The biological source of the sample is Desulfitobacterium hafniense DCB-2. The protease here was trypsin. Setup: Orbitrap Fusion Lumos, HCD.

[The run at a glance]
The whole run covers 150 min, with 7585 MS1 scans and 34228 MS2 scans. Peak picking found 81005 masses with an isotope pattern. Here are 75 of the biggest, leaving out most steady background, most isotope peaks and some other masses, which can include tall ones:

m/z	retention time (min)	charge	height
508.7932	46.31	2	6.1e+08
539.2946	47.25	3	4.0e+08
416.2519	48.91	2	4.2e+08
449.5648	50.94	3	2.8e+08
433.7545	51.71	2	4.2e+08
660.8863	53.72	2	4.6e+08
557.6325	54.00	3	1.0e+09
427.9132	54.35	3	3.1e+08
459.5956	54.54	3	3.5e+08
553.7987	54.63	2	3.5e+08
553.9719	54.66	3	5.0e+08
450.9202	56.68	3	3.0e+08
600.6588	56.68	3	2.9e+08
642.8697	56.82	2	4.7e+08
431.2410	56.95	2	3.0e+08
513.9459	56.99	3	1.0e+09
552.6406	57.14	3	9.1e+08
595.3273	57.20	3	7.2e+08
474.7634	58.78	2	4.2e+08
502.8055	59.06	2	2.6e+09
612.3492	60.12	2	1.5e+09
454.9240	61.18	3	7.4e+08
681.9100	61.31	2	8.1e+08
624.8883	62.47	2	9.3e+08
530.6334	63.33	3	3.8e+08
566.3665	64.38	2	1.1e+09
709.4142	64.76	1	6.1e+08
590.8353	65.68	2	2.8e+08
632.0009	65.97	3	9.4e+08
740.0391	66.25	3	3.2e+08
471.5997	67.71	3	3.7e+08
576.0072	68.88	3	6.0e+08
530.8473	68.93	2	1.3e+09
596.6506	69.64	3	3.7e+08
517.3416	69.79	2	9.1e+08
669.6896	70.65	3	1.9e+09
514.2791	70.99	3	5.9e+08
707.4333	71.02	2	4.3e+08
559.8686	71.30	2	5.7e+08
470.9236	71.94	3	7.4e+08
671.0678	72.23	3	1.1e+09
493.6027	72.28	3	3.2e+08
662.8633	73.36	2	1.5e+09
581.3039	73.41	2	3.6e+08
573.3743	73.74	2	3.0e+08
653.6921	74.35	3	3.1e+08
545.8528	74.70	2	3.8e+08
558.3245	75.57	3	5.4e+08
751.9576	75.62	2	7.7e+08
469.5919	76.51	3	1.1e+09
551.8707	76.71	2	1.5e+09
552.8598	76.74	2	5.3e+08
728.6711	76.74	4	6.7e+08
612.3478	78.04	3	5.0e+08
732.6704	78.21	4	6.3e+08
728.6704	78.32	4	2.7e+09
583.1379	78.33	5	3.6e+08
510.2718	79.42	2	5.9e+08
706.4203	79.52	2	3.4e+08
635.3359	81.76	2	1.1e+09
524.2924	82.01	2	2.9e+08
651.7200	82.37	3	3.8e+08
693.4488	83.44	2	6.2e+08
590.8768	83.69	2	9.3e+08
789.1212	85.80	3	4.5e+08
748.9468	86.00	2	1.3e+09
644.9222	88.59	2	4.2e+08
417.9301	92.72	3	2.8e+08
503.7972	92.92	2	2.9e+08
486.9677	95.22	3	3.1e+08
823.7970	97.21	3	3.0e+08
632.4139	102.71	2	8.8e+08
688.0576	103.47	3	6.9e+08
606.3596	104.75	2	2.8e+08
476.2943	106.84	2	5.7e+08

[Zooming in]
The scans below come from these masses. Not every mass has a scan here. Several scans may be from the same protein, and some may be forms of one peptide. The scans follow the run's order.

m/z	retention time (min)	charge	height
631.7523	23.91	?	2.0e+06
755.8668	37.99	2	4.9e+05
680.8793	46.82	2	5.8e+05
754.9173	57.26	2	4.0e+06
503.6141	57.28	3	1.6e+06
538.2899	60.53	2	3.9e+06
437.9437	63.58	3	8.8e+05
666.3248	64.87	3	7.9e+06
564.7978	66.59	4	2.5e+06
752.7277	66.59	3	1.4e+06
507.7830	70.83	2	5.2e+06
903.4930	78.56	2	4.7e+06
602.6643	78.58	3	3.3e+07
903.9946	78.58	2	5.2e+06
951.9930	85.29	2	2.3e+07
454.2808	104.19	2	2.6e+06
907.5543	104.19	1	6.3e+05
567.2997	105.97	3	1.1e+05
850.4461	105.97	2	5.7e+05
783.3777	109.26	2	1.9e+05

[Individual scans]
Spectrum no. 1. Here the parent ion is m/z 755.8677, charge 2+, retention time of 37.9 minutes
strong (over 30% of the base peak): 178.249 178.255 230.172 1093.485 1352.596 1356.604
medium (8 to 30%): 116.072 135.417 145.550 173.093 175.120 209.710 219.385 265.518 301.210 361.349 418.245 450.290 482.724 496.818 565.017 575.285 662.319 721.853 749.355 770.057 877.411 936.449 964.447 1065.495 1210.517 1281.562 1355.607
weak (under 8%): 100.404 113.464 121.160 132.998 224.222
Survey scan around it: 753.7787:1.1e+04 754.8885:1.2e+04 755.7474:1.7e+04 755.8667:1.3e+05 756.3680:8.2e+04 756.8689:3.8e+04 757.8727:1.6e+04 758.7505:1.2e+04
Likeliest peptide: [+229.1629]-AGGC[+57.0215]SSQSEATAR
Certainty: very high, 99%
Runners-up: none
Protein: Ribonucleoside-diphosphate reductase (Dhaf_0267, B8G0R6)
Interpreted peaks: y1 (175.120), y4 (418.245), y9 (936.449), y12 (1210.517), b1 (301.210), b4 (575.285), b5 (662.319), b6 (749.355), b7 (877.411), b8 (964.447), b9 (1093.485), a9 (1065.495), whole tag (230.172)

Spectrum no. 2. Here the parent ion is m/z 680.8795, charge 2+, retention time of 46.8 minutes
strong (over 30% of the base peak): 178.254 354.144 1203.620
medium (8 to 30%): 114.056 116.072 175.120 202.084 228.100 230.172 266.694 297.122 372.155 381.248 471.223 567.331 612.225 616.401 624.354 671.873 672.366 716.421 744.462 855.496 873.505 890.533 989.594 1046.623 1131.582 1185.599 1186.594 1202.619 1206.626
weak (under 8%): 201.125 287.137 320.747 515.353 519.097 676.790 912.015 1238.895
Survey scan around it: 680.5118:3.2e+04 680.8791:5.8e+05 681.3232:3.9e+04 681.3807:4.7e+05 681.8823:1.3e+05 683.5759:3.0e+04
Likeliest peptide: [+42.0106]-ANSGVEQTK[+229.1629]R
Certainty: very high, 99%
Runners-up: none
Protein: Cobalt transport protein CbiN (cbiN, B8FVC0)
Interpreted peaks: y1 (175.120), y5 (890.533), y6 (989.594), y7 (1046.623), y8(2+) (567.331), y9(2+) (624.354), b1 (114.056), b2 (228.100), b4 (372.155), b5 (471.223), y2-NH3 (515.353), y3-NH3 (616.401), y4-NH3 (744.462), y5-NH3 (873.505), b3-H2O (297.122), b4-H2O (354.144), a3 (287.137), precursor-H2O(2+) (671.873), precursor-NH3(2+) (672.366), internal-NS (202.084), internal-EQTK[+229.1629] (716.421), whole tag (230.172)

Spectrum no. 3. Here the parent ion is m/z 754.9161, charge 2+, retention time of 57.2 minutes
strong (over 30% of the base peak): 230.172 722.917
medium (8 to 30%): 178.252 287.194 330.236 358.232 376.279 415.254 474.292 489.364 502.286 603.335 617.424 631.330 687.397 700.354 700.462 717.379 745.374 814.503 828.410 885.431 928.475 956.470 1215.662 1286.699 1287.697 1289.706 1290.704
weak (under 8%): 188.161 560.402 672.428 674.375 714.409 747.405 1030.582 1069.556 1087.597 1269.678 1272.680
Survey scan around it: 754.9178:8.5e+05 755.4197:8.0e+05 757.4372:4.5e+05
Likeliest peptide: [+229.1629]-GAGSENM[+15.9949]GALK[+229.1629]
Certainty: very high, 99%
Runners-up: none
Protein: Hydro-lyase, Fe-S type, tartrate/fumarate subfamily, alpha subunit (Dhaf_4397, B8FVK0)
Interpreted peaks: y1 (376.279), y2 (489.364), y3 (560.402), y4 (617.424), b1 (287.194), b2 (358.232), b3 (415.254), b4 (502.286), b5 (631.330), b6 (745.374), y5-CH4SO (700.462), y6-CH4SO (814.503), y8-CH4SO (1030.582), y9-CH4SO (1087.597), b7-CH4SO (828.410), b8-CH4SO (885.431), b9-CH4SO (956.470), b10-CH4SO (1069.556), a2 (330.236), a4 (474.292), a5 (603.335), a6 (717.379), precursor-CH4SO(2+) (722.917), whole tag (230.172)

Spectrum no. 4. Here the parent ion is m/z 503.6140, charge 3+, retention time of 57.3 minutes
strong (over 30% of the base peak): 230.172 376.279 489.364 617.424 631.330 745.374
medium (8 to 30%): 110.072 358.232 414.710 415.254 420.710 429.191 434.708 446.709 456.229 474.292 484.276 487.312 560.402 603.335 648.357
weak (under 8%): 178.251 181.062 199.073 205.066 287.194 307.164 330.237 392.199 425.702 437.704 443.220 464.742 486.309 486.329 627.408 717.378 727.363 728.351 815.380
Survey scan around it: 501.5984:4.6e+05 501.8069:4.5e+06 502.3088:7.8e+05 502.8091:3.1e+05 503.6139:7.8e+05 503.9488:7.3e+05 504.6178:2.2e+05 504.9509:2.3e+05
Same neutral mass as scan 3, at another charge and at about the same time. The peaks in common include scan 3's b2, b3, b5, b6, y1, y2, y3 and y4.
Likeliest peptide: [+229.1629]-GAGSENM[+15.9949]GALK[+229.1629]
Certainty: very high, 99%
Runners-up: none
Protein: Hydro-lyase, Fe-S type, tartrate/fumarate subfamily, alpha subunit (Dhaf_4397, B8FVK0)
Interpreted peaks: y1 (376.279), y2 (489.364), y3 (560.402), y4 (617.424), b1 (287.194), b2 (358.232), b3 (415.254), b5 (631.330), b6 (745.374), b4-H2O (484.276), b6-H2O (727.363), b6-NH3 (728.351), a2 (330.237), a5 (603.335), a6 (717.378), internal-M[+15.9949]G (205.066), whole tag (230.172)

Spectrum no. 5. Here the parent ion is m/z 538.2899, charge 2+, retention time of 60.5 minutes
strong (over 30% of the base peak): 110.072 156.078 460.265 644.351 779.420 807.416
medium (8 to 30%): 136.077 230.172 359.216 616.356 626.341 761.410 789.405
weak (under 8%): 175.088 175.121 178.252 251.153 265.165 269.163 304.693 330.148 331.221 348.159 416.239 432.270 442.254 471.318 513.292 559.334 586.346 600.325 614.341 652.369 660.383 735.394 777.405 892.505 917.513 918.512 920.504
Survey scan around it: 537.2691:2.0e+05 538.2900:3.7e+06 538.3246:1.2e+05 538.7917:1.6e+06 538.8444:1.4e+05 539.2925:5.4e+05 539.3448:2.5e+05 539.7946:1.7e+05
Likeliest peptide: [+229.1629]-ETPSYIH
Certainty: high, 95%
Runners-up: none
Protein: FMN-binding domain protein (Dhaf_0738, B8FW16)
Interpreted peaks: y1 (156.078), y2 (269.163), b1 (359.216), b2 (460.265), b4 (644.351), b5 (807.416), b6 (920.504), y2-H2O (251.153), b2-H2O (442.254), b4-H2O (626.341), b5-H2O (789.405), a1 (331.221), a2 (432.270), a4 (616.356), a5 (779.420), a6 (892.505), internal-PSY-H2O (330.148), internal-PSY (348.159), Imm-H (110.072), Imm-Y (136.077), whole tag (230.172)

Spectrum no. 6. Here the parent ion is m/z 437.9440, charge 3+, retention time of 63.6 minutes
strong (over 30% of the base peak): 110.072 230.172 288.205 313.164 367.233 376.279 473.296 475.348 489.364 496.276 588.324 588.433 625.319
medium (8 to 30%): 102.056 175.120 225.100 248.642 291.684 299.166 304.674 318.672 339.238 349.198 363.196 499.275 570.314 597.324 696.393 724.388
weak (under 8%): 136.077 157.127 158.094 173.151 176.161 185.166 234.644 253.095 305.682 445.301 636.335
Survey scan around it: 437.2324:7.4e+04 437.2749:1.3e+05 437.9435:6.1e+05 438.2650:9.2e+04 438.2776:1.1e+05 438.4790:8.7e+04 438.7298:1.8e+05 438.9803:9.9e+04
Likeliest peptide: [+229.1629]-HQ[+0.9840]EVVLK[+229.1629]
Certainty: very high, 99%
Runners-up: none
Protein: Hydro-lyase, Fe-S type, tartrate/fumarate subfamily, alpha subunit (Dhaf_4397, B8FVK0)
Interpreted peaks: y1 (376.279), y2 (489.364), y3 (588.433), y6(2+) (473.296), b1 (367.233), b2 (496.276), b2(2+) (248.642), b3 (625.319), b3(2+) (313.164), b4 (724.388), a1 (339.238), a3 (597.324), a4 (696.393), Imm-E (102.056), Imm-H (110.072), whole tag (230.172)

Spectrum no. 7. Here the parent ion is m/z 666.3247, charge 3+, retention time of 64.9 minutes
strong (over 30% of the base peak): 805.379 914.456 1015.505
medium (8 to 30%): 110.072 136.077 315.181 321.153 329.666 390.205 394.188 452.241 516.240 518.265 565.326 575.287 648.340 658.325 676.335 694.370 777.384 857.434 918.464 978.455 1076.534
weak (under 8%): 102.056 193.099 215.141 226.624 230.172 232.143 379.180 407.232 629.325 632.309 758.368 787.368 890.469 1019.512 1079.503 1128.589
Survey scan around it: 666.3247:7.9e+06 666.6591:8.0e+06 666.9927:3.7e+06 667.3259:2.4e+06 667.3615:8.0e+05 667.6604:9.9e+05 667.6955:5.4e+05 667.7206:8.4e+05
Likeliest peptide: [+229.1629]-C[+57.0215]QGTEITGYEIHM[+15.9949]GR
Certainty: very high, 99%
Runners-up: none
Protein: Cobyric acid synthase (cobQ, B8G242)
Interpreted peaks: y2 (232.143), y3 (379.180), y4 (516.240), y5 (629.325), y6 (758.368), y8 (978.455), y9 (1079.503), b1 (390.205), b2 (518.265), b3 (575.287), b4 (676.335), b5 (805.379), b6 (918.464), b7 (1019.512), b8 (1076.534), y3-CH4SO (315.181), y4-CH4SO (452.241), y5-CH4SO (565.326), y6-CH4SO (694.370), y7-CH4SO (857.434), y8-CH4SO (914.456), y9-CH4SO (1015.505), y10-CH4SO (1128.589), b4-H2O (658.325), b5-H2O (787.368), a4 (648.340), a5 (777.384), a6 (890.469), internal-IT (215.141), Imm-E (102.056), Imm-H (110.072), Imm-Y (136.077), whole tag (230.172)

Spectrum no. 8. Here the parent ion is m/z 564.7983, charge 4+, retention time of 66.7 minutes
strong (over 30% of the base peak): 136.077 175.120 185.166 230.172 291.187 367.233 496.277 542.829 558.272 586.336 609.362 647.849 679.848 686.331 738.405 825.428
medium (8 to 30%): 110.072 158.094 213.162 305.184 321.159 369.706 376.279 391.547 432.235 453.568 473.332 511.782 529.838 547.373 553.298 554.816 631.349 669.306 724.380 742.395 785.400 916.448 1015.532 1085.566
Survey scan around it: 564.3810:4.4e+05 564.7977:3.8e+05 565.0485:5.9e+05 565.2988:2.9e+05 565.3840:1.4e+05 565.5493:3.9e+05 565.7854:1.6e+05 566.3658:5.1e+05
Likeliest peptide: [+229.1629]-HADK[+229.1629]M[+15.9949]DADLVQGYYR
Certainty: very high, 99%
Runners-up: none
Protein: FMN-binding domain protein (Dhaf_0738, B8FW16)
Interpreted peaks: y1 (175.120), y4 (558.272), y5 (686.331), y6 (785.400), b1 (367.233), b3 (553.298), b6(3+) (391.547), b8(2+) (679.848), b8(3+) (453.568), y1-NH3 (158.094), y2-NH3 (321.159), y5-NH3 (669.306), Imm-H (110.072), Imm-Y (136.077), whole tag (230.172)

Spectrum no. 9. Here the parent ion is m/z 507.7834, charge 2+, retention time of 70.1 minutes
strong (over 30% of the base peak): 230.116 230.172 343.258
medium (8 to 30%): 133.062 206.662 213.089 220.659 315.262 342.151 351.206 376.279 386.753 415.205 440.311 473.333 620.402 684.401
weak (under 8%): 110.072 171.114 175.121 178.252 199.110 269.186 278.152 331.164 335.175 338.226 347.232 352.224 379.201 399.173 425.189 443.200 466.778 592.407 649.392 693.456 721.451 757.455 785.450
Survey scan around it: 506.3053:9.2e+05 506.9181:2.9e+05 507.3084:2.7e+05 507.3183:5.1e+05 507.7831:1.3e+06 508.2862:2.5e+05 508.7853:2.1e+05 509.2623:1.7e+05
Likeliest peptide: [+229.1629]-LPPM[+15.9949]TPN
Certainty: very high, 98%
Runners-up: none
Protein: L-lactate permease (Dhaf_3390, B8G2Q8)
Interpreted peaks: y1 (133.062), y2 (230.116), y3 (331.164), b1 (343.258), b2 (440.311), b4 (684.401), b5 (785.450), y2-NH3 (213.089), b4-CH4SO (620.402), b5-CH4SO (721.451), a1 (315.262), a5 (757.455), internal-TP-CO (171.114), internal-TP (199.110), internal-PPM[+15.9949] (342.151), internal-PPM[+15.9949]T (443.200), whole tag (230.172)

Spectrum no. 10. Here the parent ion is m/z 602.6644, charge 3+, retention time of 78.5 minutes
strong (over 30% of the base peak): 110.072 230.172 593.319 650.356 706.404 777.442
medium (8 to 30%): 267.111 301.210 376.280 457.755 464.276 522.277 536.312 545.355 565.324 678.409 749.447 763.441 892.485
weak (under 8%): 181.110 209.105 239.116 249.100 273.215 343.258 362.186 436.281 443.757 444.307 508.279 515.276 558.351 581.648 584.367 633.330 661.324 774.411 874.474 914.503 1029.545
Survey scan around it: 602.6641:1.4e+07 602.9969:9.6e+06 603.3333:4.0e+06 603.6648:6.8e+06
Likeliest peptide: [+229.1629]-AYELAHELNC[+57.0215]K[+229.1629]
Certainty: very high, 99%
Runners-up: none
Protein: Ribonucleoside-diphosphate reductase (Dhaf_0267, B8G0R6)
Interpreted peaks: y1 (376.280), y2 (536.312), y3 (650.356), y4 (763.441), y5 (892.485), y6 (1029.545), y6(2+) (515.276), b1 (301.210), b2 (464.276), b3 (593.319), b4 (706.404), b5 (777.442), b6 (914.503), b6(2+) (457.755), b7(2+) (522.277), y3-NH3 (633.330), y5-H2O (874.474), a1 (273.215), a2 (436.281), a3 (565.324), a4 (678.409), a5 (749.447), internal-AH-CO (181.110), internal-AH (209.105), internal-HE-CO (239.116), internal-HE-H2O (249.100), internal-HE (267.111), Imm-H (110.072), whole tag (230.172)

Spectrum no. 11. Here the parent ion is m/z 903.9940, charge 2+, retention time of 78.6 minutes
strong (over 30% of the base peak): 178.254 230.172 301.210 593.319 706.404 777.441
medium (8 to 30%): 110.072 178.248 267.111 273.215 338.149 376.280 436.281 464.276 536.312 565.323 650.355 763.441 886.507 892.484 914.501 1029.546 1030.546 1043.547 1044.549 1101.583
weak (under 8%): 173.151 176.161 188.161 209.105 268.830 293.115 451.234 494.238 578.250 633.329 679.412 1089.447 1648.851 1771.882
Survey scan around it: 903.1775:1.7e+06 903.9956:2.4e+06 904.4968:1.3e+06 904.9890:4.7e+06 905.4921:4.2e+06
Likeliest peptide: [+229.1629]-AYELAHELNC[+57.0215]K[+229.1629] picked at isotope +1
Certainty: very high, 99%
Runners-up: none
Protein: Ribonucleoside-diphosphate reductase (Dhaf_0267, B8G0R6)
Interpreted peaks: y1 (376.280), y2 (536.312), y3 (650.355), y4 (763.441), y5 (892.484), y6 (1029.546), b1 (301.210), b2 (464.276), b3 (593.319), b4 (706.404), b5 (777.441), b6 (914.501), b7 (1043.547), y3-NH3 (633.329), a1 (273.215), a2 (436.281), a3 (565.323), a6 (886.507), internal-AH (209.105), internal-HE (267.111), internal-YE (293.115), internal-AHE (338.149), internal-ELAH (451.234), internal-HELN (494.238), Imm-H (110.072), whole tag (230.172), y6+i (1030.546), b7+i (1044.549)

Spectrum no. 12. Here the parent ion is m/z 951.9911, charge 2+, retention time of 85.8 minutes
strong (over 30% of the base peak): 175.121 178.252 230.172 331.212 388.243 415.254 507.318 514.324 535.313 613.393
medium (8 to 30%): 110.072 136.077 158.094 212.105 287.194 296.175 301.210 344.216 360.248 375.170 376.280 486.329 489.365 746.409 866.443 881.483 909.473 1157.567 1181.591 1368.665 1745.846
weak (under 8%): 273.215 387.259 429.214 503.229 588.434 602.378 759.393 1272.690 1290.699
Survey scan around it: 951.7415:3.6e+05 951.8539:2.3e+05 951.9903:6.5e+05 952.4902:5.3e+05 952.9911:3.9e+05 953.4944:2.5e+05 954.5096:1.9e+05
Likeliest peptide: [+229.1629]-GTFPNYQGSIYDGVR
Certainty: very high, 99%
Runners-up: none
Protein: Ribonucleoside-diphosphate reductase (Dhaf_0267, B8G0R6)
Interpreted peaks: y1 (175.121), y3 (331.212), y8 (866.443), y10 (1157.567), y12 (1368.665), b1 (287.194), b2 (388.243), b3 (535.313), b5 (746.409), b6 (909.473), b9 (1181.591), y1-NH3 (158.094), y4-NH3 (429.214), a2 (360.248), a3 (507.318), a6 (881.483), internal-PN (212.105), internal-PNY (375.170), internal-PNYQ (503.229), Imm-Y (136.077), whole tag (230.172)

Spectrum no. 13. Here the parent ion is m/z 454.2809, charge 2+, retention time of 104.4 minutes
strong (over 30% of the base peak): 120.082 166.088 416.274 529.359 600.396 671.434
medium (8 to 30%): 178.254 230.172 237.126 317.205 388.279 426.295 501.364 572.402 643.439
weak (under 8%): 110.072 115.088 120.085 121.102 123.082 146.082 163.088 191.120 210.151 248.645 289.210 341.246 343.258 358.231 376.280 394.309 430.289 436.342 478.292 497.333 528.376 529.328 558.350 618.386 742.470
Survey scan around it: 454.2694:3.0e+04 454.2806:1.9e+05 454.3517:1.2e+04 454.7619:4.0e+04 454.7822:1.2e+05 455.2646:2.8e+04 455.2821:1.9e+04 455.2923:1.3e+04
Likeliest peptide: [+229.1629]-SVLAAAF
Certainty: very high, 98%
Runners-up: none
Protein: Cobyric acid synthase (cobQ, B8G242)
Interpreted peaks: y1 (166.088), y2 (237.126), b1 (317.205), b2 (416.274), b3 (529.359), b4 (600.396), b5 (671.434), b6 (742.470), a1 (289.210), a2 (388.279), a3 (501.364), a4 (572.402), a5 (643.439), Imm-F (120.082), whole tag (230.172)

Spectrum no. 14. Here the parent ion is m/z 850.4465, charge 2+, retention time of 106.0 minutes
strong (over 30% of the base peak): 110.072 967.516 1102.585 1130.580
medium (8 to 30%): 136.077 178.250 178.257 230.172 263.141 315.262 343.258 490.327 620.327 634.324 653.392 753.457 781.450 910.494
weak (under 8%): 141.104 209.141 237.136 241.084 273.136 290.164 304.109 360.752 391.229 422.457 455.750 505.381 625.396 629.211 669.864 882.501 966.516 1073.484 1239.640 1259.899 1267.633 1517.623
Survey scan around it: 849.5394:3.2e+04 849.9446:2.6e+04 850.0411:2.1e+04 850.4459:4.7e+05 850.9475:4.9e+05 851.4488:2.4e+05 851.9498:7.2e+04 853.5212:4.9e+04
Likeliest peptide: [+229.1629]-IFYQEGYHVAPF
Certainty: very high, 99%
Runners-up: none
Protein: Cobyric acid synthase (cobQ, B8G242)
Interpreted peaks: y2 (263.141), b1 (343.258), b2 (490.327), b3 (653.392), b4 (781.450), b5 (910.494), b6 (967.516), b7 (1130.580), b8 (1267.633), b8(2+) (634.324), a1 (315.262), a3 (625.396), a4 (753.457), a5 (882.501), a7 (1102.585), a8 (1239.640), internal-HV-CO (209.141), internal-HV (237.136), Imm-H (110.072), Imm-Y (136.077), whole tag (230.172)

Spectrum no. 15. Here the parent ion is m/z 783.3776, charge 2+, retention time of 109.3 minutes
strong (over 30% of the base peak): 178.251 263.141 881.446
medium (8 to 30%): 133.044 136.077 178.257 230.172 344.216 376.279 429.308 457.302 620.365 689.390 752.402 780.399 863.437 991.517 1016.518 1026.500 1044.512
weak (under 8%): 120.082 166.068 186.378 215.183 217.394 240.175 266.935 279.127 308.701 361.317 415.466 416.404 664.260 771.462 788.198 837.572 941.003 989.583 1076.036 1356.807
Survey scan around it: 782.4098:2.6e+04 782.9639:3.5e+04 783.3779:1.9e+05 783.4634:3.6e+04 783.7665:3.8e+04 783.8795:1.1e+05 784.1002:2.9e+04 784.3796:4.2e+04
Likeliest peptide: [+229.1629]-NLYC[+57.0215]TYVC[+57.0215]PF
Certainty: very high, 99%
Runners-up: none
Protein: FMN-binding domain protein (Dhaf_0738, B8FW16)
Interpreted peaks: y2 (263.141), b1 (344.216), b2 (457.302), b3 (620.365), b4 (780.399), b5 (881.446), b6 (1044.512), b5-H2O (863.437), b6-H2O (1026.500), a2 (429.308), a4 (752.402), a6 (1016.518), Imm-F (120.082), Imm-C(cam) (133.044), Imm-Y (136.077), whole tag (230.172)

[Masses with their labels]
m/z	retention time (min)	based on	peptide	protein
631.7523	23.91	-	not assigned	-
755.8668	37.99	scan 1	[+229.1629]-AGGC[+57.0215]SSQSEATAR	Ribonucleoside-diphosphate reductase (B8G0R6)
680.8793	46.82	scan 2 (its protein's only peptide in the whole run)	[+42.0106]-ANSGVEQTK[+229.1629]R	cbiN (rests on one peptide)
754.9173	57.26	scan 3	[+229.1629]-GAGSENM[+15.9949]GALK[+229.1629]	Hydro-lyase, Fe-S type, tartrate/fumarate subfamily, alpha subunit (B8FVK0)
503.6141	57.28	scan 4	[+229.1629]-GAGSENM[+15.9949]GALK[+229.1629]	Hydro-lyase, Fe-S type, tartrate/fumarate subfamily, alpha subunit (B8FVK0)
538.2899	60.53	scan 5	[+229.1629]-ETPSYIH	FMN-binding domain protein (B8FW16)
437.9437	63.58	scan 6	[+229.1629]-HQ[+0.9840]EVVLK[+229.1629]	Hydro-lyase, Fe-S type, tartrate/fumarate subfamily, alpha subunit (B8FVK0)
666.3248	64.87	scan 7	[+229.1629]-C[+57.0215]QGTEITGYEIHM[+15.9949]GR	cobQ
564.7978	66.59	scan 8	[+229.1629]-HADK[+229.1629]M[+15.9949]DADLVQGYYR	FMN-binding domain protein (B8FW16)
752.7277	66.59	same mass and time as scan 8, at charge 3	[+229.1629]-HADK[+229.1629]M[+15.9949]DADLVQGYYR	FMN-binding domain protein (B8FW16)
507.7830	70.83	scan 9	[+229.1629]-LPPM[+15.9949]TPN	L-lactate permease (B8G2Q8)
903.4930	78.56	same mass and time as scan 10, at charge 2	[+229.1629]-AYELAHELNC[+57.0215]K[+229.1629]	Ribonucleoside-diphosphate reductase (B8G0R6)
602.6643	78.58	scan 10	[+229.1629]-AYELAHELNC[+57.0215]K[+229.1629]	Ribonucleoside-diphosphate reductase (B8G0R6)
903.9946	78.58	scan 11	[+229.1629]-AYELAHELNC[+57.0215]K[+229.1629] picked at isotope +1	Ribonucleoside-diphosphate reductase (B8G0R6)
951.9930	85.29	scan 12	[+229.1629]-GTFPNYQGSIYDGVR	Ribonucleoside-diphosphate reductase (B8G0R6)
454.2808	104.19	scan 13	[+229.1629]-SVLAAAF	cobQ
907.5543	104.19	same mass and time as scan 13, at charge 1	[+229.1629]-SVLAAAF	cobQ
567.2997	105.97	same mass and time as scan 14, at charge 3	[+229.1629]-IFYQEGYHVAPF	cobQ
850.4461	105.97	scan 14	[+229.1629]-IFYQEGYHVAPF	cobQ
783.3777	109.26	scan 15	[+229.1629]-NLYC[+57.0215]TYVC[+57.0215]PF	FMN-binding domain protein (B8FW16)

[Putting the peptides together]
- Scans 1, 10, 11 and 12: 3 peptides of Ribonucleoside-diphosphate reductase (Dhaf_0267, B8G0R6). These scans cover residues 771-785, 918-928 and 1020-1032 of its 1153 residues.
- Scans 3, 4 and 6: 2 peptides of Hydro-lyase, Fe-S type, tartrate/fumarate subfamily, alpha subunit (Dhaf_4397, B8FVK0). These scans cover residues 147-157 and 276-282 of its 289 residues.
- Scans 5, 8 and 15: 3 peptides of FMN-binding domain protein (Dhaf_0738, B8FW16). These scans cover residues 22-36, 100-106 and 259-268 of its 392 residues.
- Scans 7, 13 and 14: 3 peptides of Cobyric acid synthase (cobQ, B8G242). These scans cover residues 22-28, 31-42 and 402-416 of its 514 residues.